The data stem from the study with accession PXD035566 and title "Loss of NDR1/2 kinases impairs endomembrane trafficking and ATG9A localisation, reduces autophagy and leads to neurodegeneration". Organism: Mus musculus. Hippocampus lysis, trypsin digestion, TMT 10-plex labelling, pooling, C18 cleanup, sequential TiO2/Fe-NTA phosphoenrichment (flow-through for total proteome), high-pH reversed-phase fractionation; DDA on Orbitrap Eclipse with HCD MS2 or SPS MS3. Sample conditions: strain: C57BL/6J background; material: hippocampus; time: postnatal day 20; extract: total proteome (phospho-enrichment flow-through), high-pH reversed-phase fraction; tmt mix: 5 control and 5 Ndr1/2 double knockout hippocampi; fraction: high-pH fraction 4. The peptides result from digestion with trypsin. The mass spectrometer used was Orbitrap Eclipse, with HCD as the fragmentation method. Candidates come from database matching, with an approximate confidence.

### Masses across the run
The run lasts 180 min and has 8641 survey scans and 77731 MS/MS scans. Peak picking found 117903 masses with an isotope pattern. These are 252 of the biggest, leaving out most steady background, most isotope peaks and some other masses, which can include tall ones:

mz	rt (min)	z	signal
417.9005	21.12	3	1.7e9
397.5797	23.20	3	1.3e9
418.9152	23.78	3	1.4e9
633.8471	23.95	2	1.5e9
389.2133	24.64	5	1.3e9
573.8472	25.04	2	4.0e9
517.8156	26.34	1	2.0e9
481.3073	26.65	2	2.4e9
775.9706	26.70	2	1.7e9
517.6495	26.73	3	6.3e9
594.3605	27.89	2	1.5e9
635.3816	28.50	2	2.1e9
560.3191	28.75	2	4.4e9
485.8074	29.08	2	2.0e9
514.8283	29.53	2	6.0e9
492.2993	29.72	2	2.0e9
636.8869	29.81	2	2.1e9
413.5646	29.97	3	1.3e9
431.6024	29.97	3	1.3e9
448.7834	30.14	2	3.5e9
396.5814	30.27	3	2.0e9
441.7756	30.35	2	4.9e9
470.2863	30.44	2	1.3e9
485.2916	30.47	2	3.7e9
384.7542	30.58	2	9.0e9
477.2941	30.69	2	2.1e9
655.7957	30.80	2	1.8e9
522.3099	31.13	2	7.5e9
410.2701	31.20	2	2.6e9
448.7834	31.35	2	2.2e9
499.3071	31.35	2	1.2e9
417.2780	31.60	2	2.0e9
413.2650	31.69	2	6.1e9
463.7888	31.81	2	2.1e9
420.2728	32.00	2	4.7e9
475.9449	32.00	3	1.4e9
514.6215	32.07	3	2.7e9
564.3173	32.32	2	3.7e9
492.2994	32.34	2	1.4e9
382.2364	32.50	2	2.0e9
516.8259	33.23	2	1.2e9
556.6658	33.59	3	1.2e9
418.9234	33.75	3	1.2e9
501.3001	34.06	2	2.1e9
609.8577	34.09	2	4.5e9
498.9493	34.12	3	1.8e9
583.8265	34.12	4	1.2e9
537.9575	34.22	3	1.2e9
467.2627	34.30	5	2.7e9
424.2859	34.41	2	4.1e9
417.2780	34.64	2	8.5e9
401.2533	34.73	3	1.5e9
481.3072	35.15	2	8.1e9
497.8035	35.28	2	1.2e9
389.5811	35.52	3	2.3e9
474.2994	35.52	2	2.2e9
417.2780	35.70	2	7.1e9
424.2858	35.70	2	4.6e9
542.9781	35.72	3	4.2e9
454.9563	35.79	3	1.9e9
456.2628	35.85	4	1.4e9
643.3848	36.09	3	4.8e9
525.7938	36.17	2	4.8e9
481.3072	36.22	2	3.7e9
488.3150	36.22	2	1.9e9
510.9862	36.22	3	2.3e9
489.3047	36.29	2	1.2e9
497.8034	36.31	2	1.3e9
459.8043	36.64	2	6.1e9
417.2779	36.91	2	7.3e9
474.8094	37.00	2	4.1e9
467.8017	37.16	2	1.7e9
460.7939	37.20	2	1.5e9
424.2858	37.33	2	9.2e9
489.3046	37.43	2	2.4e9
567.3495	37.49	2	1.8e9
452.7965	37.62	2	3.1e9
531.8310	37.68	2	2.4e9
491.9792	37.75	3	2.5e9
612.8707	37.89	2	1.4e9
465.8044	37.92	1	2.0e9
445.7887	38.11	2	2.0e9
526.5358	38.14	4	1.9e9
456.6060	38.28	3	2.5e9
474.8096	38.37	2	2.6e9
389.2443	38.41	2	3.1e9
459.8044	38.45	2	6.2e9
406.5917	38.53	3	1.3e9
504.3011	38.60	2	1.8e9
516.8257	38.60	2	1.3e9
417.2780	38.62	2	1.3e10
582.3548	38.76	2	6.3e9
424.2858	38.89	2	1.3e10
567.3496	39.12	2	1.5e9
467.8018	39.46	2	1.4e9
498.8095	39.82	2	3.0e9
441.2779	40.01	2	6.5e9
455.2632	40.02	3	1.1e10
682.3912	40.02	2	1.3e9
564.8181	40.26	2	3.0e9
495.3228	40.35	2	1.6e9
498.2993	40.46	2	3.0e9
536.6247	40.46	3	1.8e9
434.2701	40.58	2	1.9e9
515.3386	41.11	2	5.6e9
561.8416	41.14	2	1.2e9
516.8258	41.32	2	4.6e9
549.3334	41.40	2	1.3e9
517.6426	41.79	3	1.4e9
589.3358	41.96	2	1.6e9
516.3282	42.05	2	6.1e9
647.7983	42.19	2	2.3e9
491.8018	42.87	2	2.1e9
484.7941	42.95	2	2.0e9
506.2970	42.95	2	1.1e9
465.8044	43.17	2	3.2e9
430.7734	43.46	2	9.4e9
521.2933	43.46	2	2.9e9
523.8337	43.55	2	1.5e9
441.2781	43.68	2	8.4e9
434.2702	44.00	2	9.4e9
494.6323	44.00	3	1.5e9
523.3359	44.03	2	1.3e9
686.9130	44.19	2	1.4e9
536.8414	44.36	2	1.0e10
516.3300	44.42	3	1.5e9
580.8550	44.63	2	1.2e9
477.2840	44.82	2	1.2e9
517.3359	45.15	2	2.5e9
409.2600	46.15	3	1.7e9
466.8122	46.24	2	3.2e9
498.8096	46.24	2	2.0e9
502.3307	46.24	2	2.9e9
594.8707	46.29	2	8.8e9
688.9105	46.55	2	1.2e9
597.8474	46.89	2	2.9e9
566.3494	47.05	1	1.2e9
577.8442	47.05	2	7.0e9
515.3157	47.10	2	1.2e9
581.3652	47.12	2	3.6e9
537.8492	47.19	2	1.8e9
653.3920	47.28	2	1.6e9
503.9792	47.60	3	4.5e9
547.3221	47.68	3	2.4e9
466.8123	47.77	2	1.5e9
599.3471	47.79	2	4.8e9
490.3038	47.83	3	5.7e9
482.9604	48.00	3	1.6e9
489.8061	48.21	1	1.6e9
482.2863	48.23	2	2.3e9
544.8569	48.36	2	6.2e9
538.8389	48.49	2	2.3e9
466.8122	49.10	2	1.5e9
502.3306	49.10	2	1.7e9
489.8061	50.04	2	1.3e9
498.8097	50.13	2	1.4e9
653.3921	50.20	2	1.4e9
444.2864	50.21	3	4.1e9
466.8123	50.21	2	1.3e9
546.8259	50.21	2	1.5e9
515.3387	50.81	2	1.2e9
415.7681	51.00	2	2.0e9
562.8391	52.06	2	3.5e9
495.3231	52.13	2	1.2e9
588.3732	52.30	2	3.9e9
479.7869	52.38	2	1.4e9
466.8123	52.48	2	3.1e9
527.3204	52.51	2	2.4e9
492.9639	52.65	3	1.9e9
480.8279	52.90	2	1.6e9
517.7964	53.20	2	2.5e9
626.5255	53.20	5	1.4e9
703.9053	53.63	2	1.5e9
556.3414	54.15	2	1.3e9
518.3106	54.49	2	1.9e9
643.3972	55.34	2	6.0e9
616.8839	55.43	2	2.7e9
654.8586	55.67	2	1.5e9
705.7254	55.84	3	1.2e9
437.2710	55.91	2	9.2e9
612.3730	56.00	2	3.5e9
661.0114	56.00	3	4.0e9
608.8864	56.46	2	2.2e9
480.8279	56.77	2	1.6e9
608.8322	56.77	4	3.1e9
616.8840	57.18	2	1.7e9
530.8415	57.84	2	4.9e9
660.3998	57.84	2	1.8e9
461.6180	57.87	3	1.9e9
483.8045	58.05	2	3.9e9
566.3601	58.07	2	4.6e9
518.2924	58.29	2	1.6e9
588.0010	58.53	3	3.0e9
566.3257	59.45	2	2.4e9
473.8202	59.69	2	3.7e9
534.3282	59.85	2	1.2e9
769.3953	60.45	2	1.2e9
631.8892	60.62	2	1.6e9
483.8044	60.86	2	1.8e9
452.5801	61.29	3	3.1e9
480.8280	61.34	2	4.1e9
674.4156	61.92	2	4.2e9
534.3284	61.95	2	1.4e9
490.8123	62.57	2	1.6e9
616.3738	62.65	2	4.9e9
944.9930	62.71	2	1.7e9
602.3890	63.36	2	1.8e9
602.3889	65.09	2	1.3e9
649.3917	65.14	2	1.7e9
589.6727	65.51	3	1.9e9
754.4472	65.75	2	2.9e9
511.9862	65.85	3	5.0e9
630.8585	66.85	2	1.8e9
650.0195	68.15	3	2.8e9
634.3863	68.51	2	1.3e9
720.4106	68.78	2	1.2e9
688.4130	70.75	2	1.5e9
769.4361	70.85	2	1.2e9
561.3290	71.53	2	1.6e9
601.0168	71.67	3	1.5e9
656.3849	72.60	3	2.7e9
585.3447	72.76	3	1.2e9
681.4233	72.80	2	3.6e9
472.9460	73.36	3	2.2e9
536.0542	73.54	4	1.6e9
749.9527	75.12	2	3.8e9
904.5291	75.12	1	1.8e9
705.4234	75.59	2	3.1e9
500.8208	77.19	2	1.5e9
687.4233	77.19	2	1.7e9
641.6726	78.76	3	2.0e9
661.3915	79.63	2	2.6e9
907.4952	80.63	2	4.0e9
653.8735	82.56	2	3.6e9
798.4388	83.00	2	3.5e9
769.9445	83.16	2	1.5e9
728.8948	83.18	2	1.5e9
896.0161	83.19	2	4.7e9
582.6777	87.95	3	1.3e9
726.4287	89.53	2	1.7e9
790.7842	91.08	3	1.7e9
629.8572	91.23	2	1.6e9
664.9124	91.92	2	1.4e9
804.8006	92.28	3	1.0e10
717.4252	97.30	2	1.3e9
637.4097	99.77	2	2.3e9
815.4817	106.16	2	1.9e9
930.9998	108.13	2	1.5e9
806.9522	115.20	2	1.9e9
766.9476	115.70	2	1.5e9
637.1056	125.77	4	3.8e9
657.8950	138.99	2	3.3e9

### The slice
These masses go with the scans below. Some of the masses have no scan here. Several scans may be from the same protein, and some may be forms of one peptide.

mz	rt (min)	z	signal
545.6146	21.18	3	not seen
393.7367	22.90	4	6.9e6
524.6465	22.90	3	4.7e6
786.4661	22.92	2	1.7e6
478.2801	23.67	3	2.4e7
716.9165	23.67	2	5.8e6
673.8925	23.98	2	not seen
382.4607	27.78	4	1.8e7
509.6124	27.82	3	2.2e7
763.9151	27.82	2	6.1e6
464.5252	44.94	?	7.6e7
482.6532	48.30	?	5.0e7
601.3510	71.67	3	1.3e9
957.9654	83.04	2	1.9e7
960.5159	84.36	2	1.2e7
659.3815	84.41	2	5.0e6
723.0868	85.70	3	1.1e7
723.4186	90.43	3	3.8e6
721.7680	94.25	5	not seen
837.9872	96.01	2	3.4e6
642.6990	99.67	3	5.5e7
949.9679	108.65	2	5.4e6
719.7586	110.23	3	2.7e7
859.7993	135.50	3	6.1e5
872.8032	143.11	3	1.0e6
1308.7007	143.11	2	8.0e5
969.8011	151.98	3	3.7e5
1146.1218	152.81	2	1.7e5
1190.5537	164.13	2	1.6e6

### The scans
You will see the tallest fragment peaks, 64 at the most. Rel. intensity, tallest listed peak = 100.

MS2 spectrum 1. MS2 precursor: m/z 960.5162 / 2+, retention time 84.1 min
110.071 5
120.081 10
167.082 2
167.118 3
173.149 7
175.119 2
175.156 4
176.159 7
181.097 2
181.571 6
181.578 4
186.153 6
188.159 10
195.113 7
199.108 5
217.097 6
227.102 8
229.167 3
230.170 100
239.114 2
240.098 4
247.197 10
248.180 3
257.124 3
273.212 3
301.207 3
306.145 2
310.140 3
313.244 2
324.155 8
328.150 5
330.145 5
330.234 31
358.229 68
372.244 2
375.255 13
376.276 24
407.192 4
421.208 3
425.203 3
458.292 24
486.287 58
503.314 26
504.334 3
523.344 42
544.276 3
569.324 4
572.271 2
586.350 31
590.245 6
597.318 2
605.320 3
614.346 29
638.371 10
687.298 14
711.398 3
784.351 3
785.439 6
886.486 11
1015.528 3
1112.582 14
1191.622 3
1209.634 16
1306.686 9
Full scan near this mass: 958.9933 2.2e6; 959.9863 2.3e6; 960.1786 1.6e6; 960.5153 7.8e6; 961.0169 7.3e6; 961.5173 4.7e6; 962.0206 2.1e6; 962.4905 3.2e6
Sequence: (tmt)-QQQPPPETFDFK(tmt)
Assignment confidence: 0.99
Alternative assignments: n/a
Peaks accounted for:
imm(F): 120.081
int(PP-CO): 167.118
int(PP): 195.113
int(PE-CO): 199.108
int(PE): 227.102
cleaved tag: 230.170
int(QQ): 257.124
int(PPE-H2O): 306.145
int(PET-H2O): 310.140
int(PPE): 324.155
int(PET): 328.150
a1: 330.234
b1: 358.229
y1: 376.276
int(PPPE): 421.208
int(PPET): 425.203
a2: 458.292
b2: 486.287
y2: 523.344
int(PPETF): 572.271
a3: 586.350
int(PETFD): 590.245
b3-NH3: 597.318
y8²⁺: 605.320
b3: 614.346
y3: 638.371
int(PPETFD): 687.298
b4: 711.398
y4: 785.439
y5: 886.486
y6: 1015.528
y7: 1112.582
y8-H2O: 1191.622
y8: 1209.634
y9: 1306.686

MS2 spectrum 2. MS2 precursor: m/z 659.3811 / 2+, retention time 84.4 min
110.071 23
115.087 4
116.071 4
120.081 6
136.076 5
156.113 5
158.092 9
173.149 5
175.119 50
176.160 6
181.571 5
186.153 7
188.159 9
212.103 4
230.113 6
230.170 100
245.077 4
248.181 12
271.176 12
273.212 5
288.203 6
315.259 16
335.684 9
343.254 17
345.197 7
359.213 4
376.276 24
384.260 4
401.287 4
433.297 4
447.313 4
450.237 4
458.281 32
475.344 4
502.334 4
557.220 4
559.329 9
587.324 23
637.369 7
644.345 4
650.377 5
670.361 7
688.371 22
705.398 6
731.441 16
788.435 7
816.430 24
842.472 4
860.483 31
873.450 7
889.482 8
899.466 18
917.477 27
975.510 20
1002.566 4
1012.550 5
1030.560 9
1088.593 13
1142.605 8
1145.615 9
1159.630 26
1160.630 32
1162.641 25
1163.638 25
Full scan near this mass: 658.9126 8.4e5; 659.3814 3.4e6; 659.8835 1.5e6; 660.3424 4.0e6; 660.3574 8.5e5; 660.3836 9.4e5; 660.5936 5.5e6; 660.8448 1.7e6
Sequence: (tmt)-LDETQTLLR
Assignment confidence: 0.99
Alternative assignments: n/a
Peaks accounted for:
y1-NH3: 158.092
y1: 175.119
int(TQ-H2O): 212.103
int(TQ): 230.113
cleaved tag: 230.170
int(DE): 245.077
y2-NH3: 271.176
y2: 288.203
a1: 315.259
b1: 343.254
y3-NH3: 384.260
y3: 401.287
b2: 458.281
y4: 502.334
a3: 559.329
b3: 587.324
precursor-H2O²⁺: 650.377
b4-H2O: 670.361
b4: 688.371
y6: 731.441
a5: 788.435
b5: 816.430
y7-H2O: 842.472
y7: 860.483
a6: 889.482
b6-H2O: 899.466
b6: 917.477
y8: 975.510
a7: 1002.566
b7-H2O: 1012.550
b7: 1030.560

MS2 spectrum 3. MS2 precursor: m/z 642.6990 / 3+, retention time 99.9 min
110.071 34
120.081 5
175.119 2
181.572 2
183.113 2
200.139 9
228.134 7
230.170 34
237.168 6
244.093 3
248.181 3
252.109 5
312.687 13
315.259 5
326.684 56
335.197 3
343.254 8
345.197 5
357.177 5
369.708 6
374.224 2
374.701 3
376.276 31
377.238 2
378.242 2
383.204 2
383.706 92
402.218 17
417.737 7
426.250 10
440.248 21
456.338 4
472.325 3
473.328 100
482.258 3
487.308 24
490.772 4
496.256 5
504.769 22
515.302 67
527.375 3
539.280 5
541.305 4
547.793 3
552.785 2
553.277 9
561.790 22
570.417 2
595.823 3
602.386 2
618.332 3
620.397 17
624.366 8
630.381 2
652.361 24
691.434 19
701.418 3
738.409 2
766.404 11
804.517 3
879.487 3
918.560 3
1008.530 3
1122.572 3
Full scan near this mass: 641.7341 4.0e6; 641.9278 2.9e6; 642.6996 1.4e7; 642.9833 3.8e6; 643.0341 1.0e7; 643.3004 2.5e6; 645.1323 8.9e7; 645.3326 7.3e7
Sequence: (tmt)-DGIHNLENIAFPK(tmt)
Assignment confidence: 0.99
Alternative assignments: n/a
Peaks accounted for:
imm(H): 110.071
imm(F): 120.081
int(NL-CO): 200.139
int(NL): 228.134
cleaved tag: 230.170
y2²⁺: 237.168
int(EN): 244.093
int(HN): 252.109
b4²⁺: 326.684
b1: 345.197
int(NLE): 357.177
a2: 374.224
b5-H2O²⁺: 374.701
y1: 376.276
b5²⁺: 383.706
b2: 402.218
b6²⁺: 440.248
y2: 473.328
a3: 487.308
b7-NH3²⁺: 496.256
b7²⁺: 504.769
b3: 515.302
b8-H2O²⁺: 552.785
b8-NH3²⁺: 553.277
b8²⁺: 561.790
y3-H2O: 602.386
b9²⁺: 618.332
y3: 620.397
a4: 624.366
b4: 652.361
y4: 691.434
a5: 738.409
b5: 766.404
y5: 804.517
b6: 879.487
y6: 918.560
b7: 1008.530
b8: 1122.572

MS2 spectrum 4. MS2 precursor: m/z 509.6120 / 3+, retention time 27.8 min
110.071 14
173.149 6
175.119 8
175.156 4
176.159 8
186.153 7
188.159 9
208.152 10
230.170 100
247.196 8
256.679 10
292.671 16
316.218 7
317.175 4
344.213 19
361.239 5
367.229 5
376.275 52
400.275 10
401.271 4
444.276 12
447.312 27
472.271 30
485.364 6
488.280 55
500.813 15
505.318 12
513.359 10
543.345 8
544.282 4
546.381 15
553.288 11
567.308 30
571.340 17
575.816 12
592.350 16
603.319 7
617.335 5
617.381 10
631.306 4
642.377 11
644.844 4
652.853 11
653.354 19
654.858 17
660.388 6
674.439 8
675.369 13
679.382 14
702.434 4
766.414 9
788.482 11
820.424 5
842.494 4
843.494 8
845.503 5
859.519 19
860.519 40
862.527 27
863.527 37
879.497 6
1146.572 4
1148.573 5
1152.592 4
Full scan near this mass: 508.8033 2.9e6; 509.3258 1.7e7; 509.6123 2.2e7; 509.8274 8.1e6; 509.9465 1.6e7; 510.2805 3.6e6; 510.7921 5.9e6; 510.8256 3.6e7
Sequence: (tmt)-M(ox)RDLSSSEK(tmt)
Assignment confidence: 0.99
Alternative assignments: n/a
Peaks accounted for:
cleaved tag: 230.170
y1: 376.275
precursor-CH4SO³⁺: 488.280
y2: 505.318
y8-NH3²⁺: 567.308
y8²⁺: 575.816
y3: 592.350
b3-NH3: 631.306
y4: 679.382
y5: 766.414
y6: 879.497

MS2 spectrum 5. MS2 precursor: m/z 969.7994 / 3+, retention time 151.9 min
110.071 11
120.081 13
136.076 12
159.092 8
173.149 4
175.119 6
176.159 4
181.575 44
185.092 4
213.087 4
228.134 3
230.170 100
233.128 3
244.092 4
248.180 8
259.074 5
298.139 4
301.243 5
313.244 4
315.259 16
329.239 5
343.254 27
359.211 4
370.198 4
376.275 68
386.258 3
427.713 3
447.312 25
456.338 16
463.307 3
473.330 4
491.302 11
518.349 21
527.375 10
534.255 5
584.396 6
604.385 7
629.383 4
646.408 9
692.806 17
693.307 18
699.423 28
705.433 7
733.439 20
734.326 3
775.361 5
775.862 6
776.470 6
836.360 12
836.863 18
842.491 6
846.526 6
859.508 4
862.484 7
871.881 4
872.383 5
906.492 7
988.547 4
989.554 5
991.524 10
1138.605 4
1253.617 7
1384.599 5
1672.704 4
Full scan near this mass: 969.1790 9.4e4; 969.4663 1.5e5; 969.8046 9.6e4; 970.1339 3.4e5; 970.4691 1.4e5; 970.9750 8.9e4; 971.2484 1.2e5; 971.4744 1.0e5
Sequence: (tmt)-ERYMEEMADTADAIEM(ox)ATLDK(tmt)
Assignment confidence: 0.99
Alternative assignments: n/a
Peaks accounted for:
imm(Y): 136.076
cleaved tag: 230.170
b1: 359.211
y1: 376.275
y2: 491.302
b6²⁺: 534.255
y3: 604.385
b9²⁺: 692.806
b9²⁺ iso1: 693.307
y4: 705.433
b10-H2O²⁺: 734.326
y5: 776.470
b12²⁺: 836.360
b12²⁺ iso1: 836.863
y6-CH4SO: 859.508
b13²⁺: 871.881
b13²⁺ iso1: 872.383
y7-CH4SO: 988.547
y7-CH4SO iso1: 989.554
b9: 1384.599

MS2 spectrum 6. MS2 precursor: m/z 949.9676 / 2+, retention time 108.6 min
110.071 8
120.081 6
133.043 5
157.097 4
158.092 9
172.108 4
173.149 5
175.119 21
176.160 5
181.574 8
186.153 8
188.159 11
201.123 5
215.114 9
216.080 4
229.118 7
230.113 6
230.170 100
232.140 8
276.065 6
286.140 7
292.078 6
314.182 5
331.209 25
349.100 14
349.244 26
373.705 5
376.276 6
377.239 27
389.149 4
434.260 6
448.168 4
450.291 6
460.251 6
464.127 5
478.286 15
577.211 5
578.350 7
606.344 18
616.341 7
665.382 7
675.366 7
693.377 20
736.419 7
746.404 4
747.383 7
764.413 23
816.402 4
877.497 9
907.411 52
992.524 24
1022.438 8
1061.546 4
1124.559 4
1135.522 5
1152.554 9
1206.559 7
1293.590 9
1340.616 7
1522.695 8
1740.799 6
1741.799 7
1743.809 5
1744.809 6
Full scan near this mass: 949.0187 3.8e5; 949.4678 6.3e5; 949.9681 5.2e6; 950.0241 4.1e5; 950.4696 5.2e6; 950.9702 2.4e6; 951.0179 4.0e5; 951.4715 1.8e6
Sequence: (tmt)-FTQSALDC(cam)MGVEVGR
Assignment confidence: 0.99
Alternative assignments: n/a
Peaks accounted for:
imm(F): 120.081
imm(C(cam)): 133.043
int(GV): 157.097
y1-NH3: 158.092
y1: 175.119
int(LD-CO): 201.123
y2-NH3: 215.114
int(LD): 229.118
int(TQ): 230.113
cleaved tag: 230.170
y2: 232.140
int(DC(cam)): 276.065
int(GVE): 286.140
int(C(cam)M): 292.078
y3-NH3: 314.182
y3: 331.209
int(C(cam)MG): 349.100
a1: 349.244
b1: 377.239
int(LDC(cam)): 389.149
int(C(cam)MGV): 448.168
a2: 450.291
y4: 460.251
int(DC(cam)MG): 464.127
b2: 478.286
a3: 578.350
b3: 606.344
y6: 616.341
a4: 665.382
b4-H2O: 675.366
b4: 693.377
a5: 736.419
b5-H2O: 746.404
y7: 747.383
b5: 764.413
b6: 877.497
y8: 907.411
b7: 992.524
y9: 1022.438
a8: 1124.559
y10: 1135.522
b8: 1152.554
y11: 1206.559
y12: 1293.590
b10: 1340.616
y14: 1522.695

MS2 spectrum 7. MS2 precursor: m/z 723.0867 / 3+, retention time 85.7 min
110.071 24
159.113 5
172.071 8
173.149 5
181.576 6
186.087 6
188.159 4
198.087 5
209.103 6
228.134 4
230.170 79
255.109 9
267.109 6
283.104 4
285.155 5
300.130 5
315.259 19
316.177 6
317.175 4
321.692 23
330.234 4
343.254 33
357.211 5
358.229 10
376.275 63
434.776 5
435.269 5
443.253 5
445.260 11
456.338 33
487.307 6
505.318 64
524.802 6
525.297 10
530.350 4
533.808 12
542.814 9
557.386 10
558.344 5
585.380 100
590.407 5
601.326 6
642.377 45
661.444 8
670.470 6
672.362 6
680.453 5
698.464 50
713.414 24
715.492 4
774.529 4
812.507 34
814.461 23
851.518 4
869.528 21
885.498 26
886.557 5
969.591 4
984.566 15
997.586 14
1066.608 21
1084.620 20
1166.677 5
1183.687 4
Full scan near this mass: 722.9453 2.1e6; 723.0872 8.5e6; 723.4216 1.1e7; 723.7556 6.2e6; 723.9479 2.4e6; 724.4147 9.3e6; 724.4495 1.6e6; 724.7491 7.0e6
Sequence: (tmt)-IIEINGQSVVATAHEK(tmt)
Assignment confidence: 0.99
Alternative assignments: n/a
Peaks accounted for:
imm(H): 110.071
int(NG): 172.071
int(GQ): 186.087
int(AH): 209.103
int(IN): 228.134
cleaved tag: 230.170
int(HE): 267.109
int(ING): 285.155
int(NGQ): 300.130
a1: 315.259
y3²⁺: 321.692
b1: 343.254
y4²⁺: 357.211
y1: 376.275
y6²⁺: 443.253
b2: 456.338
y2-H2O: 487.307
y2: 505.318
y8-NH3²⁺: 533.808
a3: 557.386
b3: 585.380
y3: 642.377
a4: 670.470
b4-H2O: 680.453
b4: 698.464
y4: 713.414
b5: 812.507
y5: 814.461
b6-H2O: 851.518
b6: 869.528
y6: 885.498
a7: 969.591
y7: 984.566
b7: 997.586
b8-H2O: 1066.608
b8: 1084.620
b9: 1183.687

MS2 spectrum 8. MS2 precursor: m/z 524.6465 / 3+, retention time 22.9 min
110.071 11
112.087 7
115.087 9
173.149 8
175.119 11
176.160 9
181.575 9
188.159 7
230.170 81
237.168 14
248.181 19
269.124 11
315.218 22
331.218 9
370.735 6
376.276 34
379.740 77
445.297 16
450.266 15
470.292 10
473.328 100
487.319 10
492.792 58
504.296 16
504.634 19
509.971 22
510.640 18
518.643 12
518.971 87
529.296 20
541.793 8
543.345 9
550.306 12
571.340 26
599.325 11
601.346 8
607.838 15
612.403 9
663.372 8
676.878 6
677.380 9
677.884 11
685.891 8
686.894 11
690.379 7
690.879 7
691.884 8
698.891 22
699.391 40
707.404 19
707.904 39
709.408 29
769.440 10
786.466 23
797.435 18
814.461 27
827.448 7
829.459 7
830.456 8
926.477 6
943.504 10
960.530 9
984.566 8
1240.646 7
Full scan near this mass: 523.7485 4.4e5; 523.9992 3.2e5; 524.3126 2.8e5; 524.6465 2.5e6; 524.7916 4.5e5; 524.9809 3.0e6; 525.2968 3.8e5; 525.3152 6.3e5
Sequence: (tmt)-TRTPEERPK(tmt)
Assignment confidence: 0.99
Alternative assignments: n/a
Peaks accounted for:
imm(R-NH3): 112.087
cleaved tag: 230.170
y2²⁺: 237.168
y3²⁺: 315.218
b1: 331.218
y4-H2O²⁺: 370.735
y1: 376.276
y4²⁺: 379.740
b2-NH3: 470.292
y2: 473.328
b2: 487.319
y6²⁺: 492.792
precursor-H2O³⁺: 518.643
precursor-NH3³⁺: 518.971
b7-NH3²⁺: 541.793
b7²⁺: 550.306
b3-NH3: 571.340
y3-NH3: 612.403
precursor²⁺: 786.466
b5-NH3: 797.435
b5: 814.461
b6-NH3: 926.477
b6: 943.504
y6: 984.566

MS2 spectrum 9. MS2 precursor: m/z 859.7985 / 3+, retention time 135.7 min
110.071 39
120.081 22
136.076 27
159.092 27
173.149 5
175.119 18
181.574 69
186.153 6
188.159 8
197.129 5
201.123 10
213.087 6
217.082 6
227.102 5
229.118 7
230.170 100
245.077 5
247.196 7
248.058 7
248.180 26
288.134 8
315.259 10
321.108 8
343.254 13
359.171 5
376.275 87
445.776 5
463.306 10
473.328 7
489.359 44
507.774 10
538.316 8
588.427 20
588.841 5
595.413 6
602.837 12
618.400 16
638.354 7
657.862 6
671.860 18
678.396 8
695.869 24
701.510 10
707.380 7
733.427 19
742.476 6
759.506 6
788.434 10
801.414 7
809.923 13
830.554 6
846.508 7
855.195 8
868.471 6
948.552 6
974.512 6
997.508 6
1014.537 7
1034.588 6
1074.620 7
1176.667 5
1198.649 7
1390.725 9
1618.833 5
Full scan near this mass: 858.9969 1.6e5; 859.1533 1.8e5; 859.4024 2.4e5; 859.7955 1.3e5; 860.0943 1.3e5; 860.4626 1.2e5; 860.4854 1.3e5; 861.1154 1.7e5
Sequence: (tmt)-ERLQEELSQAESTIDELK(tmt) at M+1
Assignment confidence: 0.99
Alternative assignments: n/a
Peaks accounted for:
cleaved tag: 230.170
y1: 376.275
y2: 489.359
b6²⁺: 507.774
y3: 618.400
b9²⁺: 671.860
b10²⁺: 707.380
y4: 733.427
y5: 846.508
b5-NH3: 868.471
b6-NH3: 997.508
b6: 1014.537
y7: 1034.588

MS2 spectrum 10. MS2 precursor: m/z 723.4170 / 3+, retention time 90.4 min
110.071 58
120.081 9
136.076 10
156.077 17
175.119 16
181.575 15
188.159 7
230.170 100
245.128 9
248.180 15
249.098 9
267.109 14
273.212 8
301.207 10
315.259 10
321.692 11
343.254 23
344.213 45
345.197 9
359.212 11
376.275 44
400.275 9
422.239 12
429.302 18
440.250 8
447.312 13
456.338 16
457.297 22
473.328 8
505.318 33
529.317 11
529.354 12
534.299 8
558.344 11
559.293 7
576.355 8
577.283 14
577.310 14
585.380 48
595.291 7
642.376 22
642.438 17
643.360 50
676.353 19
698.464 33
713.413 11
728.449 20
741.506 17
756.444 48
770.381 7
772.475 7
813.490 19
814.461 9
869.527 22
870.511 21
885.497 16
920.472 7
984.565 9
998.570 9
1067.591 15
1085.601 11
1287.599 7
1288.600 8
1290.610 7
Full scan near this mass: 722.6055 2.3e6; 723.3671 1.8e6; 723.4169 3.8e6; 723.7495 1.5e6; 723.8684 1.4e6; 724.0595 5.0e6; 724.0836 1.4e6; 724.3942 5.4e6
Against scan 7, this peptide measures about 0.99 Da heavier. The peaks in common include scan 7's y1, y2, y3, y3²⁺, y4, y5, y6 and y7. Moved by the same mass: that scan's b5 to 813.490, b6 to 870.511, b7 to 998.570, b8 to 1085.601.
Sequence: (tmt)-IIEIN(deam)GQSVVATAHEK(tmt)
Assignment confidence: 0.99
Alternative assignments: n/a
Peaks accounted for:
imm(H): 110.071
cleaved tag: 230.170
a1: 315.259
y3²⁺: 321.692
b1: 343.254
y1: 376.275
b2: 456.338
y2: 505.318
b3: 585.380
y3: 642.376
b4: 698.464
y4: 713.413
b5: 813.490
y5: 814.461
b6: 870.511
y6: 885.497
y7: 984.565
b7: 998.570
b8-H2O: 1067.591
b8: 1085.601

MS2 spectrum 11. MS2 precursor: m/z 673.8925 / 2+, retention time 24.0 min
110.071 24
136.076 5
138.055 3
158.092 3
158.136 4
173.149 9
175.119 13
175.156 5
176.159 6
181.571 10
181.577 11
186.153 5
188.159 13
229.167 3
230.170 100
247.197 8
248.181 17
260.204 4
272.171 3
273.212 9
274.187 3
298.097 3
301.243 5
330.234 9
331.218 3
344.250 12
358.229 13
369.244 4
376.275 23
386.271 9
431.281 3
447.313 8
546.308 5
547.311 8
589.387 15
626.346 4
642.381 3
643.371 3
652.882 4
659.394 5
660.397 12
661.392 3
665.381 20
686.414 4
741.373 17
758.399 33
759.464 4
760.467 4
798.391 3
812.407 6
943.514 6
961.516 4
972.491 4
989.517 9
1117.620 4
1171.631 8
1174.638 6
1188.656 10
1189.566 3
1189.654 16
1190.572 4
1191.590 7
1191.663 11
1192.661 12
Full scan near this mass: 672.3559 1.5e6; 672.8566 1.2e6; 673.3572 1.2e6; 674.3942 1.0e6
Sequence: (tmt)-REGADAAAK(tmt)
Assignment confidence: 0.99
Alternative assignments: n/a
Peaks accounted for:
cleaved tag: 230.170
y1: 376.275
b1: 386.271
y2: 447.313
y4: 589.387
b4-NH3: 626.346
b4: 643.371
precursor-NH3²⁺: 665.381
b5-NH3: 741.373
b5: 758.399
b6-NH3: 812.407
y8: 961.516

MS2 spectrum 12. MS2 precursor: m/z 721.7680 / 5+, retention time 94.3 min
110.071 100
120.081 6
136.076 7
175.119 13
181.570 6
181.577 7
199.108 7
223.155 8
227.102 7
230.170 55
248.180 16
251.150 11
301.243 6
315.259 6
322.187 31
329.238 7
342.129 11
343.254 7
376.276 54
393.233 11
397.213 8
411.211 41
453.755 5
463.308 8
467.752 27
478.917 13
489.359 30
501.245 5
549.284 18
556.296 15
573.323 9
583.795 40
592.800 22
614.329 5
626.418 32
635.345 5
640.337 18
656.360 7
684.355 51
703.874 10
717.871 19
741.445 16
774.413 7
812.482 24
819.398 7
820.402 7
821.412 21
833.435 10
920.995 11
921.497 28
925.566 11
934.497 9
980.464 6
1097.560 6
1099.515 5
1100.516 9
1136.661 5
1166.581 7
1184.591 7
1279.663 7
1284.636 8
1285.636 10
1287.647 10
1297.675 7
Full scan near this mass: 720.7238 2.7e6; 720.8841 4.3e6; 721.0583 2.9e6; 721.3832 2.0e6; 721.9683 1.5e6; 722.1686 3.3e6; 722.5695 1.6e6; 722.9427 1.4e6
Sequence: (tmt)-YYQHLYSIHLAEQPEDSTM(ox)QLADHIK(tmt)
Assignment confidence: 0.99
Alternative assignments: n/a
Peaks accounted for:
imm(H): 110.071
imm(Y): 136.076
int(PE-CO): 199.108
int(HL-CO): 223.155
int(PE): 227.102
cleaved tag: 230.170
int(HL): 251.150
int(HLA): 322.187
int(PED): 342.129
y1: 376.276
b1: 393.233
b4²⁺: 411.211
b5²⁺: 467.752
b9³⁺: 478.917
y2: 489.359
int(HLYS): 501.245
b6²⁺: 549.284
b2: 556.296
b7-H2O²⁺: 583.795
b7²⁺: 592.800
y3: 626.418
b8-H2O²⁺: 640.337
a3: 656.360
b3: 684.355
b9²⁺: 717.871
y4: 741.445
b10²⁺: 774.413
y5: 812.482
b4: 821.412
y6: 925.566
b5: 934.497
b6: 1097.560
y8-CH4SO: 1136.661
b7-H2O: 1166.581
b7: 1184.591
b8-H2O: 1279.663
b8: 1297.675

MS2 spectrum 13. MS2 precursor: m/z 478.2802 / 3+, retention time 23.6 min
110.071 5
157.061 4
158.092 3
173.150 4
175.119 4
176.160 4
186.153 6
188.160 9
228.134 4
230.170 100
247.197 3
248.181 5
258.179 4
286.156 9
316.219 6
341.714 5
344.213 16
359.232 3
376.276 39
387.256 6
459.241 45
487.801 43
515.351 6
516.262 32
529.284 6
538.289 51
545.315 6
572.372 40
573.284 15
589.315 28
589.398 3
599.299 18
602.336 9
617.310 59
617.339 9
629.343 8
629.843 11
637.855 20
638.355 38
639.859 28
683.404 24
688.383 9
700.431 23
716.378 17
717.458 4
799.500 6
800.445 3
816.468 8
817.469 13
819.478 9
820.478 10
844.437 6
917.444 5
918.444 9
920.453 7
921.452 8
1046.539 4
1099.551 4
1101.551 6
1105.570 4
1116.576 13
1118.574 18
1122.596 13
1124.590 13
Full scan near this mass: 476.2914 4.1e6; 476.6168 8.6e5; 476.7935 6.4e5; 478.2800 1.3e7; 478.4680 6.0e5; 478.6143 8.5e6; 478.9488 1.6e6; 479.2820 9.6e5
Sequence: (tmt)-NDGTVQGRK(tmt)
Assignment confidence: 0.99
Alternative assignments: n/a
Peaks accounted for:
int(VQ): 228.134
cleaved tag: 230.170
y2-NH3²⁺: 258.179
a1: 316.219
b1: 344.213
y4²⁺: 359.232
y1: 376.276
b2: 459.241
y7²⁺: 487.801
y2-NH3: 515.351
b3: 516.262
b8²⁺: 529.284
y8²⁺: 545.315
y3-NH3: 572.372
a4: 589.315
y3: 589.398
b4-H2O: 599.299
b4: 617.310
a5: 688.383
y4-NH3: 700.431
b5: 716.378
y4: 717.458
y5-NH3: 799.500
b6: 844.437

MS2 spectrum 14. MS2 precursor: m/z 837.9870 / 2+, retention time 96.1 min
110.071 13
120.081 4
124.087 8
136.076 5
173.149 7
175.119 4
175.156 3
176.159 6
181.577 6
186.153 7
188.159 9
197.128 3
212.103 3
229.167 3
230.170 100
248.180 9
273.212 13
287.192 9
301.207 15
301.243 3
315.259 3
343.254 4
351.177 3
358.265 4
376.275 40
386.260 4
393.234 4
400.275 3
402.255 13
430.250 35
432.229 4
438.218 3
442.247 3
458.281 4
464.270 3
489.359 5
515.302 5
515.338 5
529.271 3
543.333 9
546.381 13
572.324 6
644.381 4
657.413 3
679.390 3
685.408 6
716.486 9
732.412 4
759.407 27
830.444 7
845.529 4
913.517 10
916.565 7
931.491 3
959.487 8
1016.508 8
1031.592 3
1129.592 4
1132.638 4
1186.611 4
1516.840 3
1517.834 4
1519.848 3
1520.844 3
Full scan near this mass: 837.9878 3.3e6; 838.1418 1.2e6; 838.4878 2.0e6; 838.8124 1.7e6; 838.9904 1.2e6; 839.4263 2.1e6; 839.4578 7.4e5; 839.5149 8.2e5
Sequence: (tmt)-AEITDAEGLGLK(tmt)
Assignment confidence: 0.99
Alternative assignments: n/a
Peaks accounted for:
cleaved tag: 230.170
a1: 273.212
b1: 301.207
y1-H2O: 358.265
y1: 376.275
a2: 402.255
b2: 430.250
y2: 489.359
a3: 515.338
b3: 543.333
y3: 546.381
b4: 644.381
y5: 716.486
b5: 759.407
b6: 830.444
y6: 845.529
y7: 916.565
a7: 931.491
b7: 959.487
b8: 1016.508
y8: 1031.592
b9: 1129.592
y9: 1132.638
b10: 1186.611
Probably mixed in: (tmt)-GVEGLIDIENPNRVAQTTK(tmt), charge 3, m/z 838.14; its peaks: b2 386.260, b3 515.302, b4 572.324, b5 685.408, b7 913.517

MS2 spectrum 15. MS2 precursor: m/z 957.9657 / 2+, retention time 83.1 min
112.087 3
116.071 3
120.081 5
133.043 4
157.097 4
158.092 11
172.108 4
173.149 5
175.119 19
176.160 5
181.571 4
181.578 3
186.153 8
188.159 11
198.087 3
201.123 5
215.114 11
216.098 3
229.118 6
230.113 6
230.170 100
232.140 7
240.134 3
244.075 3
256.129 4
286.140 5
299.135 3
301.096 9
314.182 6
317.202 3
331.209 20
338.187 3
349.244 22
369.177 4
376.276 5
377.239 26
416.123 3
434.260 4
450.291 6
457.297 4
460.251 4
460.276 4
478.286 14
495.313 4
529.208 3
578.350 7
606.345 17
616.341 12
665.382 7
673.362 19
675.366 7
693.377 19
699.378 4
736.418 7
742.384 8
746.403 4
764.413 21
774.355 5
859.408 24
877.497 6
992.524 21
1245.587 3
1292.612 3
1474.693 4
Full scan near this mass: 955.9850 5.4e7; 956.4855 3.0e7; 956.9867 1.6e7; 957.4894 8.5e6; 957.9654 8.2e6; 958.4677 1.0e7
Compared with scan 6, this peptide measures about 16.00 Da heavier. Recurring here: that scan's b5, b6, b7, y1, y2, y3, y4 and y6.
Sequence: (tmt)-FTQSALDC(cam)M(ox)GVEVGR
Assignment confidence: 0.99
Alternative assignments: n/a
Peaks accounted for:
imm(R-NH3): 112.087
imm(F): 120.081
imm(C(cam)): 133.043
int(GV): 157.097
y1-NH3: 158.092
y1: 175.119
int(QS-H2O): 198.087
int(LD-CO): 201.123
y2-NH3: 215.114
int(QS): 216.098
int(LD): 229.118
int(TQ): 230.113
cleaved tag: 230.170
y2: 232.140
int(GVE): 286.140
y3-NH3: 314.182
y3: 331.209
a1: 349.244
b1: 377.239
a2: 450.291
y4: 460.251
b2-H2O: 460.276
b2: 478.286
a3: 578.350
b3: 606.345
y6: 616.341
a4: 665.382
b4-H2O: 675.366
b4: 693.377
y7-CH4SO: 699.378
a5: 736.418
b5-H2O: 746.403
b5: 764.413
y8-CH4SO: 859.408
b6: 877.497
b7: 992.524
y12-CH4SO: 1245.587
b10-CH4SO: 1292.612
y14-CH4SO: 1474.693

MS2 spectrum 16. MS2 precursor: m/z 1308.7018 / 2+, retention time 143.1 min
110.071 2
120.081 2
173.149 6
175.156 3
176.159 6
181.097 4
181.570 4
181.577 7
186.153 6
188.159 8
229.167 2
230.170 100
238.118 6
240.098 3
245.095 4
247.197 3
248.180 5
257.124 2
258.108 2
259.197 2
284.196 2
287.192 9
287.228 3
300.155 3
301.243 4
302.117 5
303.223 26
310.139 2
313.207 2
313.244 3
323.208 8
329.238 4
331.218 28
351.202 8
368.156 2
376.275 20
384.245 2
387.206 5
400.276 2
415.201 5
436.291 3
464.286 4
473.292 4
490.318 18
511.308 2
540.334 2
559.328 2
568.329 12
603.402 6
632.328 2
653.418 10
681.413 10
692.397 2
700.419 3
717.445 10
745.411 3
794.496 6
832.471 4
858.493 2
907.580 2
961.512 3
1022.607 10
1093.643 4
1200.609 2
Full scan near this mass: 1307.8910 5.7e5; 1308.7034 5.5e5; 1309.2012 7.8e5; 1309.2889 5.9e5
Sequence: (tmt)-TPM(ox)GIILDALEQQEDNINK(tmt)
Assignment confidence: 0.99
Alternative assignments: n/a
Peaks accounted for:
cleaved tag: 230.170
int(GII): 284.196
int(LDA): 300.155
int(PM(ox)G): 302.117
a1: 303.223
b1: 331.218
y1: 376.275
a2: 400.276
int(PM(ox)GI): 415.201
y2-NH3: 473.292
y2: 490.318
b3-CH4SO: 511.308
b4-CH4SO: 568.329
y3: 603.402
b4: 632.328
b5-CH4SO: 681.413
y4-NH3: 700.419
y4: 717.445
b5: 745.411
b6-CH4SO: 794.496
y5: 832.471
b6: 858.493
b7-CH4SO: 907.580
y6: 961.512
b8-CH4SO: 1022.607
b9-CH4SO: 1093.643
y8-NH3: 1200.609

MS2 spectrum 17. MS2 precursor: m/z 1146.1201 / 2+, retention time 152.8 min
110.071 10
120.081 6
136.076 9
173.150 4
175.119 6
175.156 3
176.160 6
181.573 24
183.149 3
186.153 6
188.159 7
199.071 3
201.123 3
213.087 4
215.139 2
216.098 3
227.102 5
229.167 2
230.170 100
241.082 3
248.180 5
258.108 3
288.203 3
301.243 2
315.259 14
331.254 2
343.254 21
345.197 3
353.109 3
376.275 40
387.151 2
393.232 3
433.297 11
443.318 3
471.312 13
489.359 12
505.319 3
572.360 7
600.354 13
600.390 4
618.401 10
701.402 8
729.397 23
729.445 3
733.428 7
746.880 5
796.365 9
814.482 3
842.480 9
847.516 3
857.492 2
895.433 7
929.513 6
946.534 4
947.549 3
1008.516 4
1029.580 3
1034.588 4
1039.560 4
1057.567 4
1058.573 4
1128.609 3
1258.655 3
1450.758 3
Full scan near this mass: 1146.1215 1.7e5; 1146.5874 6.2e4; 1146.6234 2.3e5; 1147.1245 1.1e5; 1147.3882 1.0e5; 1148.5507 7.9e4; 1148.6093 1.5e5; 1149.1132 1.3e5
Sequence: (tmt)-LQEELSQAESTIDELK(tmt)
Assignment confidence: 0.99
Alternative assignments: n/a
Peaks accounted for:
cleaved tag: 230.170
a1: 315.259
b1: 343.254
y1: 376.275
int(QEE): 387.151
a2: 443.318
b2: 471.312
y2: 489.359
a3: 572.360
b3: 600.354
y3-H2O: 600.390
y3: 618.401
a4: 701.402
b4: 729.397
y4: 733.428
a5: 814.482
b5: 842.480
b6: 929.513
a7: 1029.580
y7: 1034.588
b7-H2O: 1039.560
b7: 1057.567
b7 iso1: 1058.573
b8: 1128.609

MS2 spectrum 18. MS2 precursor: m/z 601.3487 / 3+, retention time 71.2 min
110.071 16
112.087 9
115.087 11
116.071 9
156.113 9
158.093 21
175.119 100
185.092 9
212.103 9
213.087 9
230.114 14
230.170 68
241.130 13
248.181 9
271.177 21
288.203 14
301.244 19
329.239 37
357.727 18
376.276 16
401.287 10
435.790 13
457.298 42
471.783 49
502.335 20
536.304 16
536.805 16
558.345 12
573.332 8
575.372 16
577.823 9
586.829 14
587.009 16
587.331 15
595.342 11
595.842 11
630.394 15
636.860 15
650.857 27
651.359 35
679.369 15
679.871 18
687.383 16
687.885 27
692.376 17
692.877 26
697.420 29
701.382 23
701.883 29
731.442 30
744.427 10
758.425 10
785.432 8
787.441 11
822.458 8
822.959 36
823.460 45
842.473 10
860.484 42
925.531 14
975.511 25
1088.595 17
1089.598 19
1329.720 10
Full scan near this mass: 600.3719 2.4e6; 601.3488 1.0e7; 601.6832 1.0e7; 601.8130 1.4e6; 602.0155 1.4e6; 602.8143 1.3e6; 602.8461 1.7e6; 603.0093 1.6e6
Compared with scan 2, this peptide measures about 484.28 Da heavier. The peaks in common include that scan's y1, y2, y3, y4, y6, y7 and y8.
Sequence: (tmt)-VQTRLDETQTLLR
Assignment confidence: 0.99
Alternative assignments: n/a
Peaks accounted for:
imm(R-NH3): 112.087
y1-NH3: 158.093
y1: 175.119
int(QT-H2O): 212.103
int(QT): 230.114
cleaved tag: 230.170
y2-NH3: 271.177
y2: 288.203
a1: 301.244
b1: 329.239
b4²⁺: 357.727
y3: 401.287
b2: 457.298
b6²⁺: 471.783
y4: 502.335
b7²⁺: 536.304
b7²⁺ iso1: 536.805
b3: 558.345
b8-H2O²⁺: 577.823
b8²⁺: 586.829
b8²⁺ iso1: 587.331
precursor-H2O³⁺: 595.342
y5: 630.394
b9²⁺: 650.857
b9²⁺ iso1: 651.359
b10-H2O²⁺: 692.376
b10-H2O²⁺ iso1: 692.877
b4-NH3: 697.420
b10²⁺: 701.382
b10²⁺ iso1: 701.883
y6: 731.442
y7-H2O: 842.473
y7: 860.484
b6-NH3: 925.531
y8: 975.511
y9: 1088.595
y9 iso1: 1089.598

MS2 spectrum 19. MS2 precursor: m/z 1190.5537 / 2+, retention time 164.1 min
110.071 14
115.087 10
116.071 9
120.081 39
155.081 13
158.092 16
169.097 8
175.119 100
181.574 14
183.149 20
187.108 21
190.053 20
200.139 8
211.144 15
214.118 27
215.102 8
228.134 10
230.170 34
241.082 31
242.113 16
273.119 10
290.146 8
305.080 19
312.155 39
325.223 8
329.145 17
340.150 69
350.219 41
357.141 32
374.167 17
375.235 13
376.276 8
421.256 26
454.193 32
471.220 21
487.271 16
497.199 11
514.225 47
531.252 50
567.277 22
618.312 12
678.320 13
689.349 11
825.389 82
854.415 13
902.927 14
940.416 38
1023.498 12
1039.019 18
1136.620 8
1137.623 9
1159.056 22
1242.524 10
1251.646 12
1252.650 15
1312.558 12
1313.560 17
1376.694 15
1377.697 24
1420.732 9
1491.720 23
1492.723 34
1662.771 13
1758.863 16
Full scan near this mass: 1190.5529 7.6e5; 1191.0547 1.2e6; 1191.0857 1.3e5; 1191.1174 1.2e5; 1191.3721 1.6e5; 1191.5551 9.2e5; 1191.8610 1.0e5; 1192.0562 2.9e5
Sequence: (ac)-M(ox)DVNLAPLRAWDDFFPGSDR
Assignment confidence: 0.90
Alternative assignments: n/a
Peaks accounted for:
imm(F): 120.081
y1-NH3: 158.092
y1: 175.119
b1: 190.053
b2-CH4SO: 241.082
int(PGS): 242.113
y2-NH3: 273.119
y2: 290.146
b2: 305.080
int(DVN): 329.145
b3-CH4SO: 340.150
int(PGSD): 357.141
b4-CH4SO: 454.193
y5-NH3: 514.225
y5: 531.252
b5-CH4SO: 567.277
y6: 678.320
y7: 825.389
y8: 940.416
y11: 1312.558
y11 iso1: 1313.560
b12-CH4SO: 1376.694
b12-CH4SO iso1: 1377.697
b13-CH4SO: 1491.720
b13-CH4SO iso1: 1492.723

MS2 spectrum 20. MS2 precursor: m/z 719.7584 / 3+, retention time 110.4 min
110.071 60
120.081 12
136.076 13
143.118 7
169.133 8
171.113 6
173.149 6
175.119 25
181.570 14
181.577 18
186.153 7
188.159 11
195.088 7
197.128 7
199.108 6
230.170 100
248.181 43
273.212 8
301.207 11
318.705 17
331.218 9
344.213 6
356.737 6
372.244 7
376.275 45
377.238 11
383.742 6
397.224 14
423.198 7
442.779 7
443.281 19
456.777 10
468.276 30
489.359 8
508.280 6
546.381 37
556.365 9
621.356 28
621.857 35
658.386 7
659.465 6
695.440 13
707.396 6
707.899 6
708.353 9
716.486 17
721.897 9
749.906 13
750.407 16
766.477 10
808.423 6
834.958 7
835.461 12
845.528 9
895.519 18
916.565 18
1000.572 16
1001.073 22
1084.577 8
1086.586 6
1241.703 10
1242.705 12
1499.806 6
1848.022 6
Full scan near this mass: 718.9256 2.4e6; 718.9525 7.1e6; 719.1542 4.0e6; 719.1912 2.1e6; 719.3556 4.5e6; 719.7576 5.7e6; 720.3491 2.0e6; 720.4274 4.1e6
Relative to scan 14, this peptide measures about 482.29 Da heavier. The peaks in common include that scan's b1, y1, y2, y3, y5, y6 and y7. Moved by the same mass: that scan's b5 to 1241.703 (b10 here).
Sequence: (tmt)-AAALRAEITDAEGLGLK(tmt)
Assignment confidence: 0.99
Alternative assignments: n/a
Peaks accounted for:
cleaved tag: 230.170
a1: 273.212
b1: 301.207
b5²⁺: 356.737
b2: 372.244
y1: 376.275
b6-NH3²⁺: 383.742
b3: 443.281
b7²⁺: 456.777
y2: 489.359
y3: 546.381
b4: 556.365
b10²⁺: 621.356
b10²⁺ iso1: 621.857
y4: 659.465
b5-NH3: 695.440
y5: 716.486
b13²⁺: 749.906
b13²⁺ iso1: 750.407
b6-NH3: 766.477
b15²⁺: 834.958
b15²⁺ iso1: 835.461
y6: 845.528
b7-NH3: 895.519
y7: 916.565
b10: 1241.703
b10 iso1: 1242.705

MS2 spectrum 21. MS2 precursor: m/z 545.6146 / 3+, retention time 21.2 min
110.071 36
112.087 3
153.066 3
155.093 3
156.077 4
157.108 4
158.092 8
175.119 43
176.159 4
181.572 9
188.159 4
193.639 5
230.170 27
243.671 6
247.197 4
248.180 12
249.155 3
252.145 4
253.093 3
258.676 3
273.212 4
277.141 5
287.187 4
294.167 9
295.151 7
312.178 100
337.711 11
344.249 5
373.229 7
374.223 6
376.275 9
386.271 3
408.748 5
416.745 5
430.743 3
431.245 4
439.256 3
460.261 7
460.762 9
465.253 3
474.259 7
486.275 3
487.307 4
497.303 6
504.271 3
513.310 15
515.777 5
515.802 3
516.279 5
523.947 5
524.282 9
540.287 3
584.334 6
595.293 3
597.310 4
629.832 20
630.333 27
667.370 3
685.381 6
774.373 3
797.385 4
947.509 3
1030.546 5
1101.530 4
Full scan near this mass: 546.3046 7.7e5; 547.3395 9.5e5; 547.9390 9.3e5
Sequence: (tmt)-RQSTASSM(ox)LDHR at M+1
Assignment confidence: 0.99
Alternative assignments: n/a
Peaks accounted for:
imm(H): 110.071
imm(R-NH3): 112.087
y1-H2O: 157.108
y1-NH3: 158.092
y1: 175.119
b1²⁺: 193.639
cleaved tag: 230.170
b2-NH3²⁺: 249.155
int(DH): 253.093
y2-H2O: 294.167
y2-NH3: 295.151
y2: 312.178
b1: 386.271
b6²⁺: 430.743
b6²⁺ iso1: 431.245
b7-H2O²⁺: 465.253
b7²⁺: 474.259
b2-NH3: 497.303
precursor-CH4SO³⁺: 523.947
precursor-CH4SO³⁺ iso1: 524.282
y4: 540.287
b3-NH3: 584.334
b4-NH3: 685.381
y7-CH4SO: 797.385
b7: 947.509
b8-CH4SO: 1030.546

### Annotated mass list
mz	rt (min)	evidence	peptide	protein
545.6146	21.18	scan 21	(tmt)-RQSTASSM(ox)LDHR at M+1	Apba2
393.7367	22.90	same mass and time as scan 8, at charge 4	(tmt)-TRTPEERPK(tmt)	Apba2
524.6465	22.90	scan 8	(tmt)-TRTPEERPK(tmt)	Apba2
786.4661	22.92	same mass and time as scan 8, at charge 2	(tmt)-TRTPEERPK(tmt)	Apba2
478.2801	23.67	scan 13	(tmt)-NDGTVQGRK(tmt)	Dctn1
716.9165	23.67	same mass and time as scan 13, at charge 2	(tmt)-NDGTVQGRK(tmt)	Dctn1
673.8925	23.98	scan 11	(tmt)-REGADAAAK(tmt)	Dctn1
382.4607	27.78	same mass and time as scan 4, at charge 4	(tmt)-M(ox)RDLSSSEK(tmt)	Dctn1
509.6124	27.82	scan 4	(tmt)-M(ox)RDLSSSEK(tmt)	Dctn1
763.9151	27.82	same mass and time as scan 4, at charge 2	(tmt)-M(ox)RDLSSSEK(tmt)	Dctn1
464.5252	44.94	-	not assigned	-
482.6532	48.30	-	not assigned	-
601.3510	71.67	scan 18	(tmt)-VQTRLDETQTLLR	Dctn1
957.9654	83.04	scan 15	(tmt)-FTQSALDC(cam)M(ox)GVEVGR	Dctn1
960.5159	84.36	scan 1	(tmt)-QQQPPPETFDFK(tmt)	Dctn1
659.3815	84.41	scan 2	(tmt)-LDETQTLLR	Dctn1
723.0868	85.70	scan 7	(tmt)-IIEINGQSVVATAHEK(tmt)	Apba2
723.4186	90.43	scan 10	(tmt)-IIEIN(deam)GQSVVATAHEK(tmt)	Apba2
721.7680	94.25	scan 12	(tmt)-YYQHLYSIHLAEQPEDSTM(ox)QLADHIK(tmt)	Dctn1
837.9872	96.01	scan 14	(tmt)-AEITDAEGLGLK(tmt)	Dctn1
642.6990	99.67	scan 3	(tmt)-DGIHNLENIAFPK(tmt)	Psmb2
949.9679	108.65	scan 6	(tmt)-FTQSALDC(cam)MGVEVGR	Dctn1
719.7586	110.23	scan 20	(tmt)-AAALRAEITDAEGLGLK(tmt)	Dctn1
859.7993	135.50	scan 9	(tmt)-ERLQEELSQAESTIDELK(tmt) at M+1	Dctn1
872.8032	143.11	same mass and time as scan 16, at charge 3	(tmt)-TPM(ox)GIILDALEQQEDNINK(tmt)	Arl6ip5
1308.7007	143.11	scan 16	(tmt)-TPM(ox)GIILDALEQQEDNINK(tmt)	Arl6ip5
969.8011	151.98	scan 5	(tmt)-ERYMEEMADTADAIEM(ox)ATLDK(tmt)	Dctn1
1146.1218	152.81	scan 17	(tmt)-LQEELSQAESTIDELK(tmt)	Dctn1
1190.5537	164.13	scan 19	(ac)-M(ox)DVNLAPLRAWDDFFPGSDR	Arl6ip5

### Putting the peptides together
- Scans 1, 2, 4, 5, 6, 9, 11, 12, 13, 14, 15, 17, 18 and 20: 13 peptides of Dynactin subunit 1 (Dctn1, O08788). These scans cover residues 69-77, 119-127, 291-311, 377-385, 410-427, 545-556, 726-766, 928-944 and 994-1006 of its 1281 residues.
- Scans 7, 8, 10 and 21: 3 peptides of Amyloid-beta A4 precursor protein-binding family A member 2 (Apba2, P98084). These scans cover residues 6-17, 305-313 and 701-716 of its 750 residues.
- Scans 16 and 19: 2 peptides of PRA1 family protein 3 (Arl6ip5, Q8R5J9). These scans cover residues 1-20 and 160-178 of its 188 residues.